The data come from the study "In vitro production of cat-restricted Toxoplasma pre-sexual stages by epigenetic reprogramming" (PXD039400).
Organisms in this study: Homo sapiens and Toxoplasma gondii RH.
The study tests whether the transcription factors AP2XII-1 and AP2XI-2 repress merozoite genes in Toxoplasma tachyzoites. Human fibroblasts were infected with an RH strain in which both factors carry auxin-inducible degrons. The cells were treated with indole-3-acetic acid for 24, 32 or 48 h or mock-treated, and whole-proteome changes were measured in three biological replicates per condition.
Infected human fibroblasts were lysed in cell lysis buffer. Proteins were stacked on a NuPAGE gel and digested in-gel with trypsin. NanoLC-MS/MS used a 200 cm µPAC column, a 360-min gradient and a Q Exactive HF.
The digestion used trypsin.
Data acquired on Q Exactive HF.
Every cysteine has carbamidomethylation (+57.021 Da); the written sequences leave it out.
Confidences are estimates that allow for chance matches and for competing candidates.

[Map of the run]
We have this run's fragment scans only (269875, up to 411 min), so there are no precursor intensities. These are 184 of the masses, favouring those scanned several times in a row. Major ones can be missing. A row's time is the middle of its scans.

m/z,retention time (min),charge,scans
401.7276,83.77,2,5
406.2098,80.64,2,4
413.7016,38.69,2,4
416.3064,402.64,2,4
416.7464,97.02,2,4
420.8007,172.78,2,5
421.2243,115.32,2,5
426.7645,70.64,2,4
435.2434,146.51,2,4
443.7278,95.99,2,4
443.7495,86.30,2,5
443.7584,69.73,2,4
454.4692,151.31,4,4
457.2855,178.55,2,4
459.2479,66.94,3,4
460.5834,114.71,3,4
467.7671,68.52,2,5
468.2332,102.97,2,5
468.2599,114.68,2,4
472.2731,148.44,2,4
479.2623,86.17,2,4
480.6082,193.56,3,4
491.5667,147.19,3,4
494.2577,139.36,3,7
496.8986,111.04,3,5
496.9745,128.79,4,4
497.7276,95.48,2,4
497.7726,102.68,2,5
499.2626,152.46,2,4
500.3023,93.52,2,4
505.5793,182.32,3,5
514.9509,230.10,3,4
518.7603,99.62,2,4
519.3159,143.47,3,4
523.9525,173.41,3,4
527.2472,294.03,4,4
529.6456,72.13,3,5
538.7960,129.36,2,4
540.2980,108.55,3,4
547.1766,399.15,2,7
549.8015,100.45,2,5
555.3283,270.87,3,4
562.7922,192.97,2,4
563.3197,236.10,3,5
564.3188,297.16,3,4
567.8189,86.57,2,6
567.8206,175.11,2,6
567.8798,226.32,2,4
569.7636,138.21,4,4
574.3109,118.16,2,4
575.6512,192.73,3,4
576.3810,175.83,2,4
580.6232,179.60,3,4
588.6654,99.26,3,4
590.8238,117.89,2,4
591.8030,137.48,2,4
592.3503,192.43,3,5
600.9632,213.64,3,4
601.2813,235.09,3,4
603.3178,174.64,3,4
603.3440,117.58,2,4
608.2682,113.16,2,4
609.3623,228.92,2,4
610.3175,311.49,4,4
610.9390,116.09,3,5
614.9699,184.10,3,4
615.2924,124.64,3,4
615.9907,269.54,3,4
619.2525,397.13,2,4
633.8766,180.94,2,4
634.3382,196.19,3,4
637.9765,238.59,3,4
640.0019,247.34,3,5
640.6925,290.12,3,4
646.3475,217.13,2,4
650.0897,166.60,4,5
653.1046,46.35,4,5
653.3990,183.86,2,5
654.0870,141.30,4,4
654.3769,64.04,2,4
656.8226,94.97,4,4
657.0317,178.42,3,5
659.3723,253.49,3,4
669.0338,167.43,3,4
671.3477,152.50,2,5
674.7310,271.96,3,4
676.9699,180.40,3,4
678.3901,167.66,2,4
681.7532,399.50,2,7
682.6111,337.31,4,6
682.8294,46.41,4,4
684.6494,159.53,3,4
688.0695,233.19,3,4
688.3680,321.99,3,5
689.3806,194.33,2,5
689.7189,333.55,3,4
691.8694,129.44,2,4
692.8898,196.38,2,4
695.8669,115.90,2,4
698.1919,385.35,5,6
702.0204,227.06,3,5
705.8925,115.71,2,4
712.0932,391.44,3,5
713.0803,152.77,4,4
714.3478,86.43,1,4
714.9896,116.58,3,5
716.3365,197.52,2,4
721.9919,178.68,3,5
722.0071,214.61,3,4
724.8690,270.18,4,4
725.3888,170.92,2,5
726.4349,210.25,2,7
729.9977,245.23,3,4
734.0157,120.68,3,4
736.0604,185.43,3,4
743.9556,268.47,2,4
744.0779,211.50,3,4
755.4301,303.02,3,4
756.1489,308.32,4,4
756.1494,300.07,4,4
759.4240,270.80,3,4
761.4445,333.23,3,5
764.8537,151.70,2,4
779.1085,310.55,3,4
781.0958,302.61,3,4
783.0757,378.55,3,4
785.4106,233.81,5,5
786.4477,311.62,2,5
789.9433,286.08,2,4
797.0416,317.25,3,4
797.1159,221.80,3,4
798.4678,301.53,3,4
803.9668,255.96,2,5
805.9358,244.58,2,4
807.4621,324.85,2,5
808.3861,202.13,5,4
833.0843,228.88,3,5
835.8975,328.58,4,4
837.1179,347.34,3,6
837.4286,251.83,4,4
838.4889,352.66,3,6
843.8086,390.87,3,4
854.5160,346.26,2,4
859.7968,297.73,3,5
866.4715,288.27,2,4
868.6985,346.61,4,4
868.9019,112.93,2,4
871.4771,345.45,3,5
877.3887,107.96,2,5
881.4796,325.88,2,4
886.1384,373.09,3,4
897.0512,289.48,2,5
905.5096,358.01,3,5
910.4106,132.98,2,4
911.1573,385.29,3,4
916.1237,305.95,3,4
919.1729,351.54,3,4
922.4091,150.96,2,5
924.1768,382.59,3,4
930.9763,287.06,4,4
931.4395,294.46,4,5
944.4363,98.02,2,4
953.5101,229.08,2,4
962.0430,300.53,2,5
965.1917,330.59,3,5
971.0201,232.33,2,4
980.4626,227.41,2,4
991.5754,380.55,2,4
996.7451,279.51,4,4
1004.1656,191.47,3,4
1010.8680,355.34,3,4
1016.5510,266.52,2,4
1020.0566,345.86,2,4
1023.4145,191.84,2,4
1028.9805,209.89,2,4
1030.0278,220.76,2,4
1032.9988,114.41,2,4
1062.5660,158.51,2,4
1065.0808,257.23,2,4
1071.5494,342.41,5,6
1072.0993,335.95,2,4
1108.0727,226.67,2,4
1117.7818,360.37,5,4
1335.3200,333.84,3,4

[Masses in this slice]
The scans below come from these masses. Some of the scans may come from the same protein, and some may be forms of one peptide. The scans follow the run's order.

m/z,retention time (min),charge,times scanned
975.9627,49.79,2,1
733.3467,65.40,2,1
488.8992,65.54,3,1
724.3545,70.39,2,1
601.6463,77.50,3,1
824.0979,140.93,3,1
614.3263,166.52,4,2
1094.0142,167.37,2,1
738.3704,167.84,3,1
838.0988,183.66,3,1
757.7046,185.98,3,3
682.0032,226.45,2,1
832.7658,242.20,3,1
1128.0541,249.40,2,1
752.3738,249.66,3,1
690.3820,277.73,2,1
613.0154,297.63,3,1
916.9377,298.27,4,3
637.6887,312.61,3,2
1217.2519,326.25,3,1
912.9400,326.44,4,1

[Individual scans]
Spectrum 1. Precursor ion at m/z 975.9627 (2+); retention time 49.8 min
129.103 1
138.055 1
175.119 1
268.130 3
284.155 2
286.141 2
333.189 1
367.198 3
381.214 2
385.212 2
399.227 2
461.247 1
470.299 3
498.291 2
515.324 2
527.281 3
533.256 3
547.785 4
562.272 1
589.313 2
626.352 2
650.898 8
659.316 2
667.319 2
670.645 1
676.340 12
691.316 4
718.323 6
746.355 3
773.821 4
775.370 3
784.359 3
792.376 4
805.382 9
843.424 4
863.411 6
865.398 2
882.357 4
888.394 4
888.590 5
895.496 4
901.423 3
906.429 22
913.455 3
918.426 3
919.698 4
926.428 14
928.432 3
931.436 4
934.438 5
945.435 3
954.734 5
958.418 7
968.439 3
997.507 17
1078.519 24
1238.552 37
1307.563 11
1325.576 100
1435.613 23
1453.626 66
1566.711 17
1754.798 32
Ion assignments: y(13)+ at 1325.576 | y(14)+ at 1453.626 | y(12)+ at 1238.552 | y(17)+ at 1754.798 | y(11)+ at 1078.519 | y(14)-H2O+ at 1435.613 | y(9)+ at 906.429 | y(15)+ at 1566.711 | y(18)++ at 926.428 | y(7)+ at 676.340 | y(13)-H2O+ at 1307.563 | y(8)+ at 805.382 | y(14)-H2O++ at 718.323 | a(5)+ at 470.299 | int(PSTLQ) at 527.281 | b(4)-H2O+ at 367.198 | int(PST-H2O) at 268.130 | int(PSTL) at 399.227 | y(6)+ at 589.313 | b(6)+ at 626.352 | b(3)+ at 284.155 | int(PST) at 286.141 | y(7)-NH3+ at 659.316 | b(4)+ at 385.212 | b(5)+ at 498.291 | y(4)+ at 461.247 | y(3)+ at 333.189 | y(1)+ at 175.119
Likeliest peptide: VPSTLQSCTATESGAQTGR [near certain]
Protein: Uncharacterized protein (TGVEG_285250, V4Z9G5, Toxoplasma gondii)

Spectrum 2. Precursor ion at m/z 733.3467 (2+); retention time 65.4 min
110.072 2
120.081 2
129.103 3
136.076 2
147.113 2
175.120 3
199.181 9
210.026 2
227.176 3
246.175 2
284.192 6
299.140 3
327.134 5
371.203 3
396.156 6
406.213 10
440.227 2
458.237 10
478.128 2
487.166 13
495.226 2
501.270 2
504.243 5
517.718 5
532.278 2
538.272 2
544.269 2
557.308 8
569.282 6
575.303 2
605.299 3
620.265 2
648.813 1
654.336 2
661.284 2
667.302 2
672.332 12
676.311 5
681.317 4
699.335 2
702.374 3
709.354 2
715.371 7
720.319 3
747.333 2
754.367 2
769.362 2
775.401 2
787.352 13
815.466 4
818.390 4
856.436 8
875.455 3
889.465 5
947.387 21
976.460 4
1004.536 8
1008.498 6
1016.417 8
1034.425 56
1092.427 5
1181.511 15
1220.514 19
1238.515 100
Ion assignments: y(11)+ at 1238.515 | y(9)+ at 1034.425 | y(8)+ at 947.387 | y(11)-H2O+ at 1220.514 | b(11)+ at 1181.511 | y(7)+ at 787.352 | y(6)+ at 672.332 | y(4)+ at 458.237 | a(2)+ at 199.181 | y(5)+ at 557.308 | y(9)-H2O+ at 1016.417 | b(3)+ at 284.192 | y(9)++ at 517.718 | y(12)++ at 676.311 | y(3)+ at 371.203 | y(1)-H2O+ at 129.103 | b(2)+ at 227.176 | y(7)-H2O+ at 769.362 | imm. F at 120.081 | y(1)+ at 147.113 | imm. H at 110.072 | int(SCDD) at 478.128 | y(12)-H2O++ at 667.302 | y(4)-H2O+ at 440.227
Likeliest peptide: LIGFSCDDVSSHK isolated at M+1 [near certain]
Protein: Peroxiredoxin 6 (TGVEG_309210, A0A125YWN4, Toxoplasma gondii)

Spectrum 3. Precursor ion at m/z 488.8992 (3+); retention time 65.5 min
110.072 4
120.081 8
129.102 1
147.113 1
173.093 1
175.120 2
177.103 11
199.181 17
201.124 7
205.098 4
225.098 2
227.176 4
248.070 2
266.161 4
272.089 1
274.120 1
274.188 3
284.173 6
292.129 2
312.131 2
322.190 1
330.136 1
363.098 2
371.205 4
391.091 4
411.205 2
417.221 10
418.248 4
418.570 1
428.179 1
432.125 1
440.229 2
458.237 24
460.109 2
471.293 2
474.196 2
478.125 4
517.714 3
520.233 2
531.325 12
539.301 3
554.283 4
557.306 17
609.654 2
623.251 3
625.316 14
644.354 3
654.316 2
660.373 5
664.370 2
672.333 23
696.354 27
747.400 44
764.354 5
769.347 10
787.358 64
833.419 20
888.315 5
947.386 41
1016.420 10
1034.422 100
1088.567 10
Ion assignments: y(9)+ at 1034.422 | y(7)+ at 787.358 | y(8)+ at 947.386 | y(4)+ at 458.237 | y(6)+ at 672.333 | a(2)+ at 199.181 | y(5)+ at 557.306 | y(3)-H2O++ at 177.103 | y(9)-H2O+ at 1016.420 | y(7)-H2O+ at 769.347 | imm. F at 120.081 | y(2)+ at 284.173 | y(3)+ at 371.205 | b(2)+ at 227.176 | int(SCDD) at 478.125 | int(GF) at 205.098 | int(CDD) at 391.091 | imm. H at 110.072 | y(2)-H2O+ at 266.161 | y(9)++ at 517.714 | int(SCD) at 363.098 | y(4)-H2O+ at 440.229 | int(GFS) at 292.129 | int(SC) at 248.070 | y(8)++ at 474.196 | y(6)-H2O+ at 654.316 | int(SH) at 225.098 | int(SSH) at 312.131 | y(1)-H2O+ at 129.102 | int(GFS-H2O) at 274.120 | y(1)+ at 147.113
Likeliest peptide: LIGFSCDDVSSHK [near certain]
Protein: Peroxiredoxin 6 (TGVEG_309210, A0A125YWN4, Toxoplasma gondii)

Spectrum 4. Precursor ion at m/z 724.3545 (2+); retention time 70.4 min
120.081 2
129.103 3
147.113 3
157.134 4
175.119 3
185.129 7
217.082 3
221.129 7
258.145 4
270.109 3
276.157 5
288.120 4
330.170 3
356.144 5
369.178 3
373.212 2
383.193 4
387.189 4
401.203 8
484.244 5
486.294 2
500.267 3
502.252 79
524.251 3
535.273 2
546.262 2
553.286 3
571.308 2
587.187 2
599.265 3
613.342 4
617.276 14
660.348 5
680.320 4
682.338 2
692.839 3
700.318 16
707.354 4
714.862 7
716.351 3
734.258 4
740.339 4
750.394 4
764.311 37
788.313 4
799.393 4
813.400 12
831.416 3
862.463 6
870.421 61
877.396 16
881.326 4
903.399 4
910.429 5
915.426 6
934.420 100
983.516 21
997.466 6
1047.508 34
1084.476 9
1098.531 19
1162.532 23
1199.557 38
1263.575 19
Ion assignments: y(8)+ at 934.420 | y(4)+ at 502.252 | y(8)-CH4SO+ at 870.421 | y(6)+ at 764.311 | y(9)+ at 1047.508 | y(10)+ at 1162.532 | y(11)+ at 1263.575 | y(10)-CH4SO+ at 1098.531 | y(6)-CH4SO+ at 700.318 | y(7)+ at 877.396 | y(5)+ at 617.276 | y(7)-CH4SO+ at 813.400 | b(4)+ at 401.203 | b(2)+ at 185.129 | int(PEE) at 356.144 | y(4)-H2O+ at 484.244 | y(2)+ at 276.157 | a(2)+ at 157.134 | y(2)-H2O+ at 258.145 | b(4)-H2O+ at 383.193 | y(3)-H2O+ at 387.189 | int(ATD) at 288.120 | y(1)-H2O+ at 129.103 | int(TD) at 217.082 | int(ATD-H2O) at 270.109 | y(9)++ at 524.251 | y(5)-H2O+ at 599.265 | y(1)+ at 147.113 | b(6)+ at 571.308
Likeliest peptide: LATDLGIM(+15.99)DPEEK [near certain]
Protein: Peroxiredoxin 6 (TGVEG_309210, A0A125YWN4, Toxoplasma gondii)

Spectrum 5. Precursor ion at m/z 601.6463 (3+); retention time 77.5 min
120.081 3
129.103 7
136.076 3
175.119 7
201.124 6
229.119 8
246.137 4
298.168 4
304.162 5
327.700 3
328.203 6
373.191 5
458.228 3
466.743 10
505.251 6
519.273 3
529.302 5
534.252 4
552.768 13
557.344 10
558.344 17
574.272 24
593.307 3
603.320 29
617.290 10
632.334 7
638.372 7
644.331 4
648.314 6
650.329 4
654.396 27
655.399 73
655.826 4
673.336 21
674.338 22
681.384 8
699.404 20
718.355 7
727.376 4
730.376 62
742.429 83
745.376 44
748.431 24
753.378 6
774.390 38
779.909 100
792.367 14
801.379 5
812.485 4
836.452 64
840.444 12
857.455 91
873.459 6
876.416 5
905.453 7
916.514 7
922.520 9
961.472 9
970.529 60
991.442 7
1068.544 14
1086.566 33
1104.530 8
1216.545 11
Ion assignments: y(6)+ at 745.376 | b(7)+ at 699.404 | y(9)++ at 552.768 | y(9)+ at 1104.530 | b(7)-H2O+ at 681.384 | y(8)+ at 991.442 | y(1)-H2O+ at 129.103 | y(5)+ at 648.314 | b(5)+ at 529.302 | y(6)++ at 373.191 | b(8)+ at 812.485 | y(4)+ at 519.273
Likeliest peptide: KLATDLGIMDPEEKDK [very likely]
Protein: Peroxiredoxin 6 (TGVEG_309210, A0A125YWN4, Toxoplasma gondii)

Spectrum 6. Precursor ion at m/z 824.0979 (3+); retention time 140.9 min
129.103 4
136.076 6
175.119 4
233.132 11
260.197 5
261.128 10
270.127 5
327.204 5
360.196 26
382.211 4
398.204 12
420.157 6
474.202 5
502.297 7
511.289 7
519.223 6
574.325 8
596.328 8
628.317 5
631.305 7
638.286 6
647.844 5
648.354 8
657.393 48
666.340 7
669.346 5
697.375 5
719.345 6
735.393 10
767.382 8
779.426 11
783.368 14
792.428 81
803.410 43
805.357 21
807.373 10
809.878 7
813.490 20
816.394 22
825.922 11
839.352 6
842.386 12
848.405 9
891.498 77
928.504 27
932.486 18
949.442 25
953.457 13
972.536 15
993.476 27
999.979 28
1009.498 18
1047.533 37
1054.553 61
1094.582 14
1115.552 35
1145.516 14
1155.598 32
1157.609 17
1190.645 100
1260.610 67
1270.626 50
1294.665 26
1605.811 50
Ion assignments: y(16)+ at 1605.811 | y(6)+ at 657.393 | y(16)++ at 803.410 | y(21)-NH3++ at 1047.533 | y(13)+ at 1294.665 | b(3)+ at 360.196 | y(8)+ at 813.490 | y(12)+ at 1157.609 | int(PGDK) at 398.204 | a(2)+ at 233.132 | b(2)+ at 261.128 | int(PGDKI) at 511.289 | y(14)++ at 697.375 | y(2)+ at 260.197 | y(13)++ at 647.844 | y(1)-H2O+ at 129.103
Likeliest peptide: M(+15.99)LVLGSTFPDVHADASGVPGDKIK [very likely]
Protein: Peroxiredoxin 6 (TGVEG_309210, A0A125YWN4, Toxoplasma gondii)

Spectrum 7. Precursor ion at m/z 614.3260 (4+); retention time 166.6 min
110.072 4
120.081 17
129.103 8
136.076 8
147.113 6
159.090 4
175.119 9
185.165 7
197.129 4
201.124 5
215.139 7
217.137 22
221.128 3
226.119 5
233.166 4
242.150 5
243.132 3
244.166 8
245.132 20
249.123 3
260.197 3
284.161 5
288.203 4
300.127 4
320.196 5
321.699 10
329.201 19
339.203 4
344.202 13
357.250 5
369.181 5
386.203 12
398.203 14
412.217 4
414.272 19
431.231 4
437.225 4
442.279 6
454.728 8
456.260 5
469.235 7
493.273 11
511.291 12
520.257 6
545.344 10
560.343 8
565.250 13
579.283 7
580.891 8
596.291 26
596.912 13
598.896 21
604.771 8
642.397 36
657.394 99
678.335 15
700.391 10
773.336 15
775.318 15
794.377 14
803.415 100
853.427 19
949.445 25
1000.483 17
Compared with scan 6, the neutral mass is about 16.00 Da lighter. The peaks in common include scan 6's y(2)+, y(6)+ and y(16)++. Moved by the same mass: that scan's b(2)+ to 245.132, b(3)+ to 344.202.
Ion assignments: y(16)++ at 803.415 | y(6)+ at 657.394 | a(2)+ at 217.137 | b(2)+ at 245.132 | y(6)++ at 329.201 | imm. F at 120.081 | int(PGDK) at 398.203 | b(3)+ at 344.202 | int(PGDKI) at 511.291 | y(5)+ at 560.343 | y(1)-H2O+ at 129.103 | y(1)+ at 147.113 | y(6)-H2O++ at 320.196 | imm. H at 110.072 | y(2)+ at 260.197
Likeliest peptide: MLVLGSTFPDVHADASGVPGDKIK [very likely]
Protein: Peroxiredoxin 6 (TGVEG_309210, A0A125YWN4, Toxoplasma gondii)

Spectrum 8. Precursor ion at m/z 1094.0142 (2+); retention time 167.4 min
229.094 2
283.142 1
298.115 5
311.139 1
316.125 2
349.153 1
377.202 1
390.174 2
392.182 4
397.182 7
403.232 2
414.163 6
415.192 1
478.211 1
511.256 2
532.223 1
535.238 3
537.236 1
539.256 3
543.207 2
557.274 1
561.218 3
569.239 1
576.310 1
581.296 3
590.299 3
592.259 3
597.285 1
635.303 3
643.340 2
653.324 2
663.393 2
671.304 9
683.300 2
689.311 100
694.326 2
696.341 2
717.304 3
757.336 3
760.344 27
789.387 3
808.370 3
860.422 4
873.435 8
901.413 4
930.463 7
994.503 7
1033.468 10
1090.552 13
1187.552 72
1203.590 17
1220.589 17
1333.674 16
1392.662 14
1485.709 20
Ion assignments: y(12)+ at 1187.552 | y(15)+ at 1485.709 | y(10)+ at 930.463 | b(3)+ at 392.182 | b(4)+ at 539.256 | a(4)+ at 511.256 | y(6)+ at 576.310 | y(11)-NH3++ at 537.236 | int(YGQ) at 349.153
Likeliest peptide: DLYFYGQLPCAGPESVGTGR [likely]
Protein: Uncharacterized protein (TGVEG_285250, V4Z9G5, Toxoplasma gondii), if the peptide is right
Likely interfering peptide: NNSVLAALEDQCLAPGGSDEK (2+), giving b(2)+ at 229.094 | b(3)+ at 316.125 | b(4)+ at 415.192 | y(5)+ at 535.238 | y(6)+ at 592.259 | y(7)+ at 689.311 | y(8)+ at 760.344 | y(9)+ at 873.435 | y(10)+ at 1033.468

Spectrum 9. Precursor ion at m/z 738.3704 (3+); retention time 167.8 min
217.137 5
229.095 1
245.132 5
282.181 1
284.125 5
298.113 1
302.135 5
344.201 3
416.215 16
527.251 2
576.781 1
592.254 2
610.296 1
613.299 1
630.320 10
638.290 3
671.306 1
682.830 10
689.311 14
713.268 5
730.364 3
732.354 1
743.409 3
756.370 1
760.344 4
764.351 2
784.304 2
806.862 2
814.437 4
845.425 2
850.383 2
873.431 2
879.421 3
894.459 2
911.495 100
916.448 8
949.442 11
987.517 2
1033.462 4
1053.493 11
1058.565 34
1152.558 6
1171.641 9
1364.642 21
Compared with scan 7, this peptide measures about 241.19 Da lighter. The peaks in common include that scan's b(2)+ and b(3)+. Shifted by that mass, divided by the ion's charge: that scan's y(6)+ to 416.215 (y(4)+ here), y(16)++ to 682.830 (y(14)++ here).
Ion assignments: y(14)+ at 1364.642 | y(4)+ at 416.215 | y(11)+ at 1053.493 | y(14)++ at 682.830 | y(10)+ at 916.448 | y(12)+ at 1152.558 | b(2)+ at 245.132 | y(3)-NH3+ at 302.135 | a(2)+ at 217.137 | b(3)+ at 344.201 | y(8)+ at 730.364 | y(17)++ at 850.383 | y(11)++ at 527.251 | y(15)++ at 756.370 | prec-H2O+++ at 732.354 | y(12)++ at 576.781
Likeliest peptide: MLVLGSTFPDVHADASGVPGDK [very likely]
Protein: Peroxiredoxin 6 (TGVEG_309210, A0A125YWN4, Toxoplasma gondii)
Likely interfering peptide: DSVLFPALPEASAR (2+), giving y(6)+ at 630.320 | y(7)+ at 743.409 | y(8)+ at 814.437 | y(9)+ at 911.495 | y(10)+ at 1058.565 | y(11)+ at 1171.641

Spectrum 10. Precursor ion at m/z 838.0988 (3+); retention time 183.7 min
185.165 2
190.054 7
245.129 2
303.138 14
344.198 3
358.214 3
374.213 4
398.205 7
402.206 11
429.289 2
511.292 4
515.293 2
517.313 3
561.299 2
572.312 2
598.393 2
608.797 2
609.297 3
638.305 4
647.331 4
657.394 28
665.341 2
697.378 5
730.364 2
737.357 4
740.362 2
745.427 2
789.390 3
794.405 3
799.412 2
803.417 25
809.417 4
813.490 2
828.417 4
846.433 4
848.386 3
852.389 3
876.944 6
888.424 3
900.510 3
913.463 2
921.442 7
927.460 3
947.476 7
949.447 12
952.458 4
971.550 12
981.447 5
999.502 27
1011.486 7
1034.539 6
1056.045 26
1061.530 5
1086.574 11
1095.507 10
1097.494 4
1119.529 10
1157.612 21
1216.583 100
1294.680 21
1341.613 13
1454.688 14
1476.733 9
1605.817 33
Against scan 6, this peptide measures about 42.00 Da heavier. Recurring here: that scan's y(6)+, y(8)+, y(12)+, y(13)+, y(14)++, y(16)+ and y(16)++. Shifted by that mass: scan 6's b(2)+ to 303.138, b(3)+ to 402.206.
Ion assignments: y(16)+ at 1605.817 | y(6)+ at 657.394 | y(20)++ at 999.502 | y(21)++ at 1056.045 | y(16)++ at 803.417 | y(12)+ at 1157.612 | y(13)+ at 1294.680 | b(2)+ at 303.138 | y(10)+ at 971.550 | b(3)+ at 402.206 | y(11)+ at 1086.574 | b(10)+ at 1119.529 | b(1)+ at 190.054 | int(PGDK) at 398.205 | y(17)++ at 876.944 | y(14)++ at 697.378 | int(PGDKI) at 511.292 | a(3)+ at 374.213 | y(16)-H2O++ at 794.405 | y(9)+ at 900.510 | y(18)++ at 927.460 | int(FP) at 245.129 | b(4)+ at 515.293 | b(5)+ at 572.312 | y(8)+ at 813.490
Likeliest peptide: (+42.01)-M(+15.99)LVLGSTFPDVHADASGVPGDKIK [near certain]
Protein: Peroxiredoxin 6 (TGVEG_309210, A0A125YWN4, Toxoplasma gondii)

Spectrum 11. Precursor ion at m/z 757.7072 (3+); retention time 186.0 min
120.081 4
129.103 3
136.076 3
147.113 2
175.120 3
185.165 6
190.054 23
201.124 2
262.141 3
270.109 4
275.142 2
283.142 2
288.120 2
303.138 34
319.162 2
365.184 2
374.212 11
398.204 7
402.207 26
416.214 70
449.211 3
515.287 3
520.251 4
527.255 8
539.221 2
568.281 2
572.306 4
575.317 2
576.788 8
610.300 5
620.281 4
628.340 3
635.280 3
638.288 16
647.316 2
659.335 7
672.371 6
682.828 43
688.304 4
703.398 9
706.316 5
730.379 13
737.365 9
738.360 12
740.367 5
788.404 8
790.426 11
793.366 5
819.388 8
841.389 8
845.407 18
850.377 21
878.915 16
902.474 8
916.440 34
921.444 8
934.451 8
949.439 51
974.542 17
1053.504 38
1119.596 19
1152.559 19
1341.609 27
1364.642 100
Against scan 10, this peptide measures about 241.17 Da lighter. Recurring here: scan 10's b(1)+, b(2)+, b(3)+, b(4)+ and b(5)+. Shifted by that mass: scan 10's y(6)+ to 416.214 (y(4)+ here), y(10)+ to 730.379 (y(8)+ here), y(11)+ to 845.407 (y(9)+ here), y(12)+ to 916.440 (y(10)+ here), y(13)+ to 1053.504 (y(11)+ here).
Ion assignments: y(14)+ at 1364.642 | y(4)+ at 416.214 | y(14)++ at 682.828 | y(11)+ at 1053.504 | y(10)+ at 916.440 | b(2)+ at 303.138 | b(3)+ at 402.207 | b(1)+ at 190.054 | y(12)+ at 1152.559 | y(9)+ at 845.407 | b(17)++ at 878.915 | y(8)+ at 730.379 | a(3)+ at 374.212 | y(11)++ at 527.255 | b(16)-H2O++ at 841.389 | y(12)++ at 576.788 | y(4)-H2O+ at 398.204 | int(PGD) at 270.109 | int(PDVHA) at 520.251 | b(5)+ at 572.306 | imm. F at 120.081 | int(PDVHAD) at 635.280 | b(4)+ at 515.287 | y(1)-H2O+ at 129.103 | y(2)+ at 262.141 | y(3)+ at 319.162 | y(12)-NH3++ at 568.281 | y(1)+ at 147.113 | a(2)+ at 275.142
Likeliest peptide: (+42.01)-M(+15.99)LVLGSTFPDVHADASGVPGDK [near certain]
Protein: Peroxiredoxin 6 (TGVEG_309210, A0A125YWN4, Toxoplasma gondii)

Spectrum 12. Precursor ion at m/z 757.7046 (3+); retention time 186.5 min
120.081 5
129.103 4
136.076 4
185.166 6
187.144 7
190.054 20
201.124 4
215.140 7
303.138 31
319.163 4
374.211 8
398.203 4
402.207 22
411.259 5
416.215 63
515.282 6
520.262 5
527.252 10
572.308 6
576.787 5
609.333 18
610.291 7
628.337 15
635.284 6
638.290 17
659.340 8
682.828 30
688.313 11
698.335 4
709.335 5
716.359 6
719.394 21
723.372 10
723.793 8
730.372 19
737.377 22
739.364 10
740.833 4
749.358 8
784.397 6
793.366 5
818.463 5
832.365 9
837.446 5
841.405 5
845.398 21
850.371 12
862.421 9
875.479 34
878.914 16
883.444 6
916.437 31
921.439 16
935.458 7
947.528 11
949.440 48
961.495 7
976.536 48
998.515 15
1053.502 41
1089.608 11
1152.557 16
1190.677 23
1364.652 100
The same precursor as scan 11. Recurring here: that scan's y(9)+, y(10)+, y(11)+, y(11)++, y(12)+, y(12)++, y(14)+ and y(14)++.
Ion assignments: y(14)+ at 1364.652 | y(4)+ at 416.215 | y(11)+ at 1053.502 | b(2)+ at 303.138 | y(10)+ at 916.437 | y(14)++ at 682.828 | b(3)+ at 402.207 | y(9)+ at 845.398 | b(1)+ at 190.054 | y(8)+ at 730.372 | b(17)++ at 878.914 | y(12)+ at 1152.557 | y(11)++ at 527.252 | a(3)+ at 374.211 | b(6)+ at 659.340 | y(19)++ at 935.458 | b(5)+ at 572.308 | b(4)+ at 515.282 | b(16)-H2O++ at 841.405 | imm. F at 120.081 | y(12)++ at 576.787 | y(4)-H2O+ at 398.203 | y(3)+ at 319.163 | y(1)-H2O+ at 129.103
Likeliest peptide: (+42.01)-M(+15.99)LVLGSTFPDVHADASGVPGDK [near certain]
Protein: Peroxiredoxin 6 (TGVEG_309210, A0A125YWN4, Toxoplasma gondii)

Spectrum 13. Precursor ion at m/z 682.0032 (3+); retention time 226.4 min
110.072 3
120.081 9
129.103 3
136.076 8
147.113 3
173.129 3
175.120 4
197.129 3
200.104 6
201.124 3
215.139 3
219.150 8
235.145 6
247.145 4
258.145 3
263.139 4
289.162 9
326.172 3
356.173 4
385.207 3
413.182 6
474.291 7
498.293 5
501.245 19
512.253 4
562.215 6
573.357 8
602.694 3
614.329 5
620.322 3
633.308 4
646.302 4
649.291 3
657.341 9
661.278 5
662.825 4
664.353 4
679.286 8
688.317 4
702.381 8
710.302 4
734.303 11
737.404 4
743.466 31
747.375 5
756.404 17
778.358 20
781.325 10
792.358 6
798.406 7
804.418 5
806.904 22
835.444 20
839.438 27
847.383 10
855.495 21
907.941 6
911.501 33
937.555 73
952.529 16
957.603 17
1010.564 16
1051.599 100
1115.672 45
Ion assignments: y(10)+ at 1051.599 | y(8)+ at 839.438 | y(15)++ at 806.904 | y(9)+ at 952.529 | imm. F at 120.081 | y(7)+ at 702.381 | int(PSFDD) at 562.215 | y(1)+ at 147.113 | y(1)-H2O+ at 129.103 | imm. H at 110.072 | b(2)+ at 201.124 | a(2)+ at 173.129
Likeliest peptide: VTCAPSFDDVLHDVAQAAK [likely]
Protein: Serine/threonine-protein kinase RIO2 (BN1205_068150, A0A0F7V1W5, Toxoplasma gondii), if the peptide is right
Likely interfering peptide: VFSATLGLVDIVK (2+), giving b(2)+ at 247.145 | y(4)+ at 474.291 | y(7)+ at 743.466 | y(9)+ at 957.603 | y(11)+ at 1115.672

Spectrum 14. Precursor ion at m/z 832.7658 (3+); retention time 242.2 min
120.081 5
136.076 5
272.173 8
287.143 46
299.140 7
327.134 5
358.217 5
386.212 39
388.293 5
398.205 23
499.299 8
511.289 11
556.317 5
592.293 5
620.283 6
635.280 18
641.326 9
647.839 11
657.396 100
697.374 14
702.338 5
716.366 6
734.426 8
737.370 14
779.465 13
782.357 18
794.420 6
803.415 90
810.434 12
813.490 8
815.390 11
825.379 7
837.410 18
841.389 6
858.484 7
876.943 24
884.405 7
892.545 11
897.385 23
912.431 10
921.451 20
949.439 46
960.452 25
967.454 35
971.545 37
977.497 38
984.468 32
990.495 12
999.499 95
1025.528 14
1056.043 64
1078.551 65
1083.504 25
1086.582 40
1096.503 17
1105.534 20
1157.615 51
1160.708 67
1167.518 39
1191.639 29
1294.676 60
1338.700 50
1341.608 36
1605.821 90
Against scan 10, this peptide measures about 16.00 Da lighter. Shared peaks include scan 10's y(12)+, y(13)+, y(14)++, y(16)+, y(16)++, y(17)++, y(20)++ and y(21)++. Moved by the same mass: scan 10's b(2)+ to 287.143, b(3)+ to 386.212, b(4)+ to 499.299, b(5)+ to 556.317.
Ion assignments: y(6)+ at 657.396 | y(20)++ at 999.499 | y(16)++ at 803.415 | y(16)+ at 1605.821 | y(21)++ at 1056.043 | y(13)+ at 1294.676 | y(12)+ at 1157.615 | b(2)+ at 287.143 | y(11)+ at 1086.582 | b(3)+ at 386.212 | y(10)+ at 971.545 | y(17)++ at 876.943 | int(PGDK) at 398.205 | int(PDVHAD) at 635.280 | y(14)++ at 697.374 | y(20)-H2O++ at 990.495 | y(13)++ at 647.839 | int(PGDKI) at 511.289 | b(4)+ at 499.299 | y(8)+ at 813.490 | y(16)-H2O++ at 794.420 | imm. F at 120.081 | a(3)+ at 358.217 | y(3)+ at 388.293 | b(5)+ at 556.317
Likeliest peptide: (+42.01)-MLVLGSTFPDVHADASGVPGDKIK [near certain]
Protein: Peroxiredoxin 6 (TGVEG_309210, A0A125YWN4, Toxoplasma gondii)

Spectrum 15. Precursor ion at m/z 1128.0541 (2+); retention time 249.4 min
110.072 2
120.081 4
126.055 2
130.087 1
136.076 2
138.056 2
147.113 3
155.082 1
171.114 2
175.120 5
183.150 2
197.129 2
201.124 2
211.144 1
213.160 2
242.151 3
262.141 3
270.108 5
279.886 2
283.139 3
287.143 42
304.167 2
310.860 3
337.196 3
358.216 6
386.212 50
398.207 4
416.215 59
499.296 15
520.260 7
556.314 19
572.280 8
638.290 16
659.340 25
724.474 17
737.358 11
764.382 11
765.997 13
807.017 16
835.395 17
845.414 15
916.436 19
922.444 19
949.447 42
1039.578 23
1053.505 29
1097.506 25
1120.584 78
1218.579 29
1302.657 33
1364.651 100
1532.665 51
Against scan 12, this peptide measures about 16.00 Da lighter. Recurring here: that scan's y(4)+, y(10)+, y(11)+ and y(14)+. Moved by the same mass: scan 12's b(2)+ to 287.143, b(3)+ to 386.212, b(4)+ to 499.296, b(5)+ to 556.314.
Ion assignments: y(14)+ at 1364.651 | y(4)+ at 416.215 | b(3)+ at 386.212 | b(2)+ at 287.143 | y(11)+ at 1053.505 | y(7)+ at 659.340 | b(5)+ at 556.314 | y(10)+ at 916.436 | b(4)+ at 499.296 | a(3)+ at 358.216 | int(PGD) at 270.108 | y(4)-H2O+ at 398.207 | imm. F at 120.081 | y(1)+ at 147.113 | y(2)+ at 262.141 | int(VP) at 197.129 | int(LG) at 171.114 | int(LV) at 213.160 | imm. H at 110.072 | int(PG) at 155.082 | y(1)-NH3+ at 130.087
Likeliest peptide: (+42.01)-MLVLGSTFPDVHADASGVPGDK [near certain]
Protein: Peroxiredoxin 6 (TGVEG_309210, A0A125YWN4, Toxoplasma gondii)

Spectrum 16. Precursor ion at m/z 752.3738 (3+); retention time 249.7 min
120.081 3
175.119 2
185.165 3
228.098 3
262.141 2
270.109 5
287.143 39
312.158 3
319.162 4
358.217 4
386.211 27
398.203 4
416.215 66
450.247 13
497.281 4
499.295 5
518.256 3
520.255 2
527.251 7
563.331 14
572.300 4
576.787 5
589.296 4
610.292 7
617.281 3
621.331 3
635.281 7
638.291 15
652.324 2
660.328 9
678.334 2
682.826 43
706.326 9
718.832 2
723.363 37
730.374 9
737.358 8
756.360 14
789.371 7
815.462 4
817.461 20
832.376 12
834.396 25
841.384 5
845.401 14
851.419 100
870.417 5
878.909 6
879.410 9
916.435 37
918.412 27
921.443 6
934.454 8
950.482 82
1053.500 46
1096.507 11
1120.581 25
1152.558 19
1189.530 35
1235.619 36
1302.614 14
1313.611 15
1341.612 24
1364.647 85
Same neutral mass as scan 15, in a different charge state and at about the same time. Recurring here: scan 15's b(2)+, b(3)+, b(4)+, y(2)+, y(4)+, y(10)+, y(11)+ and y(14)+.
Ion assignments: y(14)+ at 1364.647 | y(4)+ at 416.215 | y(11)+ at 1053.500 | y(14)++ at 682.826 | b(2)+ at 287.143 | y(10)+ at 916.435 | b(3)+ at 386.211 | y(12)+ at 1152.558 | y(9)+ at 845.401 | y(15)++ at 756.360 | y(8)+ at 730.374 | y(18)++ isotope at 879.410 | y(11)++ at 527.251 | int(PDVHAD) at 635.281 | y(18)++ at 878.909 | y(12)++ at 576.787 | b(4)+ at 499.295 | int(PGD) at 270.109 | y(3)+ at 319.162 | y(6)+ at 572.300 | a(3)+ at 358.217 | y(4)-H2O+ at 398.203 | imm. F at 120.081 | int(PDV) at 312.158 | y(2)+ at 262.141 | int(PDVHA) at 520.255
Likeliest peptide: (+42.01)-MLVLGSTFPDVHADASGVPGDK [near certain]
Protein: Peroxiredoxin 6 (TGVEG_309210, A0A125YWN4, Toxoplasma gondii)
Likely interfering peptide: SKGSSAAAEEVDGLVQCLGAFR (3+), giving y(1)+ at 175.119 | y(4)+ at 450.247 | b(6)+ at 518.256 | y(5)+ at 563.331 | b(7)+ at 589.296 | b(8)+ at 660.328 | y(6)+ at 723.363 | b(9)+ at 789.371 | y(7)+ at 851.419 | b(10)+ at 918.412 | b(13)+ at 1189.530 | y(11)+ at 1235.619 | b(14)+ at 1302.614

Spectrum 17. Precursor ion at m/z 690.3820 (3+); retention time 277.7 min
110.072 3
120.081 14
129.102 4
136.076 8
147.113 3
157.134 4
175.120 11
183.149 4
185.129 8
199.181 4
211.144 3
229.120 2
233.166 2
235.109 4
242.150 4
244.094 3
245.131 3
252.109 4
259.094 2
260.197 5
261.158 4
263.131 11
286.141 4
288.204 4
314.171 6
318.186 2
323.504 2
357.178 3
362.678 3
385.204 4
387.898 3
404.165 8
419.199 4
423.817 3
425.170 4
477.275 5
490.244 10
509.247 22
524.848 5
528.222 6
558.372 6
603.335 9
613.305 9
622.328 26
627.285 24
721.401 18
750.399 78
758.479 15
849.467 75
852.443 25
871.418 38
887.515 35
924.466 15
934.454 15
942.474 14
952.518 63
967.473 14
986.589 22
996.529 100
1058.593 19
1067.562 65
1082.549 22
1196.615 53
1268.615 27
Ion assignments: b(7)+ at 871.418 | y(8)+ at 887.515 | b(5)+ at 627.285 | y(9)+ at 986.589 | y(7)+ at 758.479 | imm. F at 120.081 | y(1)+ at 175.120 | b(4)+ at 528.222 | y(5)+ at 558.372 | b(2)+ at 252.109 | imm. H at 110.072 | b(6)++ at 362.678
Likeliest peptide: NHEFVPFPLVESIAALKR isolated at M+2 [very likely]
Protein: Serine/threonine-protein kinase RIO2 (BN1205_068150, A0A0F7V1W5, Toxoplasma gondii)

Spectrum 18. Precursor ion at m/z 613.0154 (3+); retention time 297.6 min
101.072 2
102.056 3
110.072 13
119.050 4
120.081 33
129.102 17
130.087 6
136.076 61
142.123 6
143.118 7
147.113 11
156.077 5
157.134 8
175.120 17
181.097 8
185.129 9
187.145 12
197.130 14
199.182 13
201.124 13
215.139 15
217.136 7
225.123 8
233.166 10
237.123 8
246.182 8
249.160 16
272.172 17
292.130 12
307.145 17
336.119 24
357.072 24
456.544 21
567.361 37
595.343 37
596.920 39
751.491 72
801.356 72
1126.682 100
Ion assignments: y(7)+ at 751.491 | imm. Y at 136.076 | y(5)+ at 567.361 | imm. F at 120.081 | int(GYD) at 336.119 | y(1)-H2O+ at 129.102 | b(2)+ at 215.139 | b(2)-H2O+ at 197.130 | imm. H at 110.072 | a(2)+ at 187.145 | y(1)+ at 147.113 | int(LA) at 185.129 | y(2)+ at 246.182 | int(LA-CO) at 157.134 | y(1)-NH3+ at 130.087
Likeliest peptide: LTYLGYDFLALHALVK [very likely]
Protein: Serine/threonine-protein kinase RIO2 (BN1205_068150, A0A0F7V1W5, Toxoplasma gondii)

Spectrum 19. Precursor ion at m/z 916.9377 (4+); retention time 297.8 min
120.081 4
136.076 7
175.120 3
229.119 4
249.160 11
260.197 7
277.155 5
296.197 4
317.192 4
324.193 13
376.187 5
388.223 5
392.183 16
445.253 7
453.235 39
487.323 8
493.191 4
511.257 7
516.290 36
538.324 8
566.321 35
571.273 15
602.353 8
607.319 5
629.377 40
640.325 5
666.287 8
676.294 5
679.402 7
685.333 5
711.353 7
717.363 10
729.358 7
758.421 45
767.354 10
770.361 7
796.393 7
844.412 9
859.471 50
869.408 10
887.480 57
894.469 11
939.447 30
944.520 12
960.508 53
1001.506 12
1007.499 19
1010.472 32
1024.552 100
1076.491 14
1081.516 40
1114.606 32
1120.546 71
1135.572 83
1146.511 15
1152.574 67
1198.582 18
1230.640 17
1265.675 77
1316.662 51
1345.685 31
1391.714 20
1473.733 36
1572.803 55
Ion assignments: y(10)+ at 1120.546 | y(9)+ at 960.508 | y(12)+ at 1316.662 | y(8)+ at 859.471 | y(7)+ at 758.421 | y(6)+ at 629.377 | y(5)+ at 516.290 | b(3)+ at 392.183 | a(2)+ at 249.160 | imm. Y at 136.076 | y(4)+ at 445.253 | int(DFL) at 376.187 | b(2)+ at 277.155 | imm. F at 120.081 | y(3)+ at 317.192 | y(1)+ at 175.120
Likeliest peptide: LYDFLGDSWGLLM(+15.99)SHPHDFTPVCTTELAQAAR [very likely]
Protein: Peroxiredoxin 6 (TGVEG_309210, A0A125YWN4, Toxoplasma gondii)

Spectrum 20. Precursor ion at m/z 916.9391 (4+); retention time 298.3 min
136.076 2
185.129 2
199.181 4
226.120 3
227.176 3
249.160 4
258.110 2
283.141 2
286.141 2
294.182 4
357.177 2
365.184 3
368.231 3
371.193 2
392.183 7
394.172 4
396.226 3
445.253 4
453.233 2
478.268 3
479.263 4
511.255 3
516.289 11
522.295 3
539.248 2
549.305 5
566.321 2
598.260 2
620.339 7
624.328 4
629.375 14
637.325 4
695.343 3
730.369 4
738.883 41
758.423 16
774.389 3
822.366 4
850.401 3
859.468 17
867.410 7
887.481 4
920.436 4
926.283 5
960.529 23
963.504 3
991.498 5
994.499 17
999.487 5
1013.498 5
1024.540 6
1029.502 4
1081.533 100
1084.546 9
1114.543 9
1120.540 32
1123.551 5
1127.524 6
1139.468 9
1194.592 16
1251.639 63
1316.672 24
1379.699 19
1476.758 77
The same precursor as scan 19. Recurring here: that scan's y(4)+, y(5)+, y(6)+, y(7)+, y(8)+, y(9)+, y(10)+ and y(12)+.
Ion assignments: y(10)+ at 1120.540 | y(12)+ at 1316.672 | y(9)+ at 960.529 | y(8)+ at 859.468 | y(7)+ at 758.423 | y(6)+ at 629.375 | y(5)+ at 516.289 | b(3)+ at 392.183 | b(15)-H2O++ at 867.410 | a(2)+ at 249.160 | y(4)+ at 445.253 | y(14)-NH3++ at 774.389 | a(4)+ at 511.255 | y(7)-NH3++ at 371.193 | imm. Y at 136.076 | int(LGD) at 286.141 | b(4)+ at 539.248 | int(PHDFT) at 598.260
Likeliest peptide: LYDFLGDSWGLLM(+15.99)SHPHDFTPVCTTELAQAAR [very likely]
Protein: Peroxiredoxin 6 (TGVEG_309210, A0A125YWN4, Toxoplasma gondii)

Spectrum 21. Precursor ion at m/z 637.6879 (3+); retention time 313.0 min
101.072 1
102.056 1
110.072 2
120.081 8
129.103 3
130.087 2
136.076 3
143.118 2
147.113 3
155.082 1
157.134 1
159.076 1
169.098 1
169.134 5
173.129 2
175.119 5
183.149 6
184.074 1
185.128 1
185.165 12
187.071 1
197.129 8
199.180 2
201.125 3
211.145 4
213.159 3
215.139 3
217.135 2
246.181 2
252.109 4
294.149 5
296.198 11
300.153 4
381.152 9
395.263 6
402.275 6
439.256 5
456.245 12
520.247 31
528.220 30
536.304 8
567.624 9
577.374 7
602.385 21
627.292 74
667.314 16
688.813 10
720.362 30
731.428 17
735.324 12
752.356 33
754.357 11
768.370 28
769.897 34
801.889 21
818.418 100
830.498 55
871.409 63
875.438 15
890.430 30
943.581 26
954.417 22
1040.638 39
Ion assignments: b(5)+ at 627.292 | b(7)+ at 871.409 | y(8)+ at 830.498 | y(10)+ at 1040.638 | b(4)+ at 528.220 | y(9)+ at 943.581 | y(6)+ at 602.385 | y(7)+ at 731.428 | b(3)+ at 381.152 | imm. F at 120.081 | y(4)+ at 402.275 | int(PLVE) at 439.256 | b(2)+ at 252.109 | y(1)+ at 147.113 | y(1)-H2O+ at 129.103 | imm. H at 110.072 | y(1)-NH3+ at 130.087 | imm. E at 102.056
Likeliest peptide: NHEFVPFPLVESIAALK [near certain]
Protein: Serine/threonine-protein kinase RIO2 (BN1205_068150, A0A0F7V1W5, Toxoplasma gondii)

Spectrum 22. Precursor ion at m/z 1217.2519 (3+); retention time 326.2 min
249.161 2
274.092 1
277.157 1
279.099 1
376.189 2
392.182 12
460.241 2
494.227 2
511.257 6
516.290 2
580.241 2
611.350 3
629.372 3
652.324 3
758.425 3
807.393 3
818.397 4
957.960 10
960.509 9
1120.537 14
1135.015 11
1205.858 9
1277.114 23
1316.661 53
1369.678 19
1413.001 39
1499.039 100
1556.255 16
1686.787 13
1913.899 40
Ion assignments: y(12)+ at 1316.661 | y(17)+ at 1913.899 | y(24)++ at 1369.678 | y(10)+ at 1120.537 | y(30)++ at 1686.787 | b(3)+ at 392.182 | y(20)++ at 1135.015 | y(9)+ at 960.509 | y(7)+ at 758.425 | b(5)+ at 652.324 | y(6)+ at 629.372 | a(2)+ at 249.161 | y(5)+ at 516.290 | b(2)+ at 277.157 | int(YD) at 279.099
Likeliest peptide: LYDFLGDSWGLLMSHPHDFTPVCTTELAQAAR isolated at M+1 [very likely]
Protein: Peroxiredoxin 6 (TGVEG_309210, A0A125YWN4, Toxoplasma gondii)

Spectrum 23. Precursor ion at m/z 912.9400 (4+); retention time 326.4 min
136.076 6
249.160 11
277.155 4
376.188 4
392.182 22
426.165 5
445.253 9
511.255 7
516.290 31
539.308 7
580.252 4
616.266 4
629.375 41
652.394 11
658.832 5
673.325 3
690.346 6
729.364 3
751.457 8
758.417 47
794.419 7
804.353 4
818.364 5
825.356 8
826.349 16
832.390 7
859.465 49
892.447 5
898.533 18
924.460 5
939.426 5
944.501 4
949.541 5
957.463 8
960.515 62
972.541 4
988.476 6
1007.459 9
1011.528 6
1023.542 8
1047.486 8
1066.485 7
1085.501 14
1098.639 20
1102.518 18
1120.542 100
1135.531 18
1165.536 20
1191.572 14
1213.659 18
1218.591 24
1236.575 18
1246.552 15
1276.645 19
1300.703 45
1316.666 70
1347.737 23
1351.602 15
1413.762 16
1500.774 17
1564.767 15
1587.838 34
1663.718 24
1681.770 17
Compared with scan 19, this peptide measures about 15.99 Da lighter. The peaks in common include that scan's y(4)+, y(5)+, y(6)+, y(7)+, y(8)+, y(9)+, y(10)+ and y(12)+.
Ion assignments: y(10)+ at 1120.542 | y(12)+ at 1316.666 | y(9)+ at 960.515 | y(8)+ at 859.465 | y(7)+ at 758.417 | y(6)+ at 629.375 | y(5)+ at 516.290 | b(3)+ at 392.182 | y(21)++ at 1191.572 | a(2)+ at 249.160 | y(4)+ at 445.253 | b(26)+++ at 1007.459 | y(17)++ at 957.463 | imm. Y at 136.076 | y(12)++ at 658.832 | int(YDF) at 426.165 | b(2)+ at 277.155 | int(DFL) at 376.188
Likeliest peptide: LYDFLGDSWGLLMSHPHDFTPVCTTELAQAAR [very likely]
Protein: Peroxiredoxin 6 (TGVEG_309210, A0A125YWN4, Toxoplasma gondii)

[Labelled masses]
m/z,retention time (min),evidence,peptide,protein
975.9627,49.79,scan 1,VPSTLQSCTATESGAQTGR,Uncharacterized protein (V4Z9G5)
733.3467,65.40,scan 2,LIGFSCDDVSSHK isolated at M+1,Peroxiredoxin 6 (A0A125YWN4)
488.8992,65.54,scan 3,LIGFSCDDVSSHK,Peroxiredoxin 6 (A0A125YWN4)
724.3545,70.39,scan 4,LATDLGIM(+15.99)DPEEK,Peroxiredoxin 6 (A0A125YWN4)
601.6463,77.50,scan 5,KLATDLGIMDPEEKDK,Peroxiredoxin 6 (A0A125YWN4)
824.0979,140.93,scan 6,M(+15.99)LVLGSTFPDVHADASGVPGDKIK,Peroxiredoxin 6 (A0A125YWN4)
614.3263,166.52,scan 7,MLVLGSTFPDVHADASGVPGDKIK,Peroxiredoxin 6 (A0A125YWN4)
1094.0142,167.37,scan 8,DLYFYGQLPCAGPESVGTGR (uncertain),"Uncharacterized protein (V4Z9G5), if the peptide is right"
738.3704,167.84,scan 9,MLVLGSTFPDVHADASGVPGDK,Peroxiredoxin 6 (A0A125YWN4)
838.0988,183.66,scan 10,(+42.01)-M(+15.99)LVLGSTFPDVHADASGVPGDKIK,Peroxiredoxin 6 (A0A125YWN4)
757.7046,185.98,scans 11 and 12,(+42.01)-M(+15.99)LVLGSTFPDVHADASGVPGDK,Peroxiredoxin 6 (A0A125YWN4)
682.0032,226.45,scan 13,VTCAPSFDDVLHDVAQAAK (uncertain),"Serine/threonine-protein kinase RIO2 (A0A0F7V1W5), if the peptide is right"
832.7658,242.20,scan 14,(+42.01)-MLVLGSTFPDVHADASGVPGDKIK,Peroxiredoxin 6 (A0A125YWN4)
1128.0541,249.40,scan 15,(+42.01)-MLVLGSTFPDVHADASGVPGDK,Peroxiredoxin 6 (A0A125YWN4)
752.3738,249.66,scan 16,(+42.01)-MLVLGSTFPDVHADASGVPGDK,Peroxiredoxin 6 (A0A125YWN4)
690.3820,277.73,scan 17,NHEFVPFPLVESIAALKR isolated at M+2,Serine/threonine-protein kinase RIO2 (A0A0F7V1W5)
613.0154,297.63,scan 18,LTYLGYDFLALHALVK,Serine/threonine-protein kinase RIO2 (A0A0F7V1W5)
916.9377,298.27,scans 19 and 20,LYDFLGDSWGLLM(+15.99)SHPHDFTPVCTTELAQAAR,Peroxiredoxin 6 (A0A125YWN4)
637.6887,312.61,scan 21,NHEFVPFPLVESIAALK,Serine/threonine-protein kinase RIO2 (A0A0F7V1W5)
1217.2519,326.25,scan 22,LYDFLGDSWGLLMSHPHDFTPVCTTELAQAAR isolated at M+1,Peroxiredoxin 6 (A0A125YWN4)
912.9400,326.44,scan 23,LYDFLGDSWGLLMSHPHDFTPVCTTELAQAAR,Peroxiredoxin 6 (A0A125YWN4)

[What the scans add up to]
- Scans 2, 3, 4, 5, 6, 7, 9, 10, 11, 12, 14, 15, 16, 19, 20, 22 and 23: 6 peptides of Peroxiredoxin 6 (TGVEG_309210, A0A125YWN4, Toxoplasma gondii). These scans cover residues 179-234, 246-258 and 285-300 of its 402 residues.
- Scans 17, 18 and 21: 3 peptides of Serine/threonine-protein kinase RIO2 (BN1205_068150, A0A0F7V1W5, Toxoplasma gondii). These scans cover residues 28-45 and 73-88 of its 519 residues. Scan 13 may belong here too.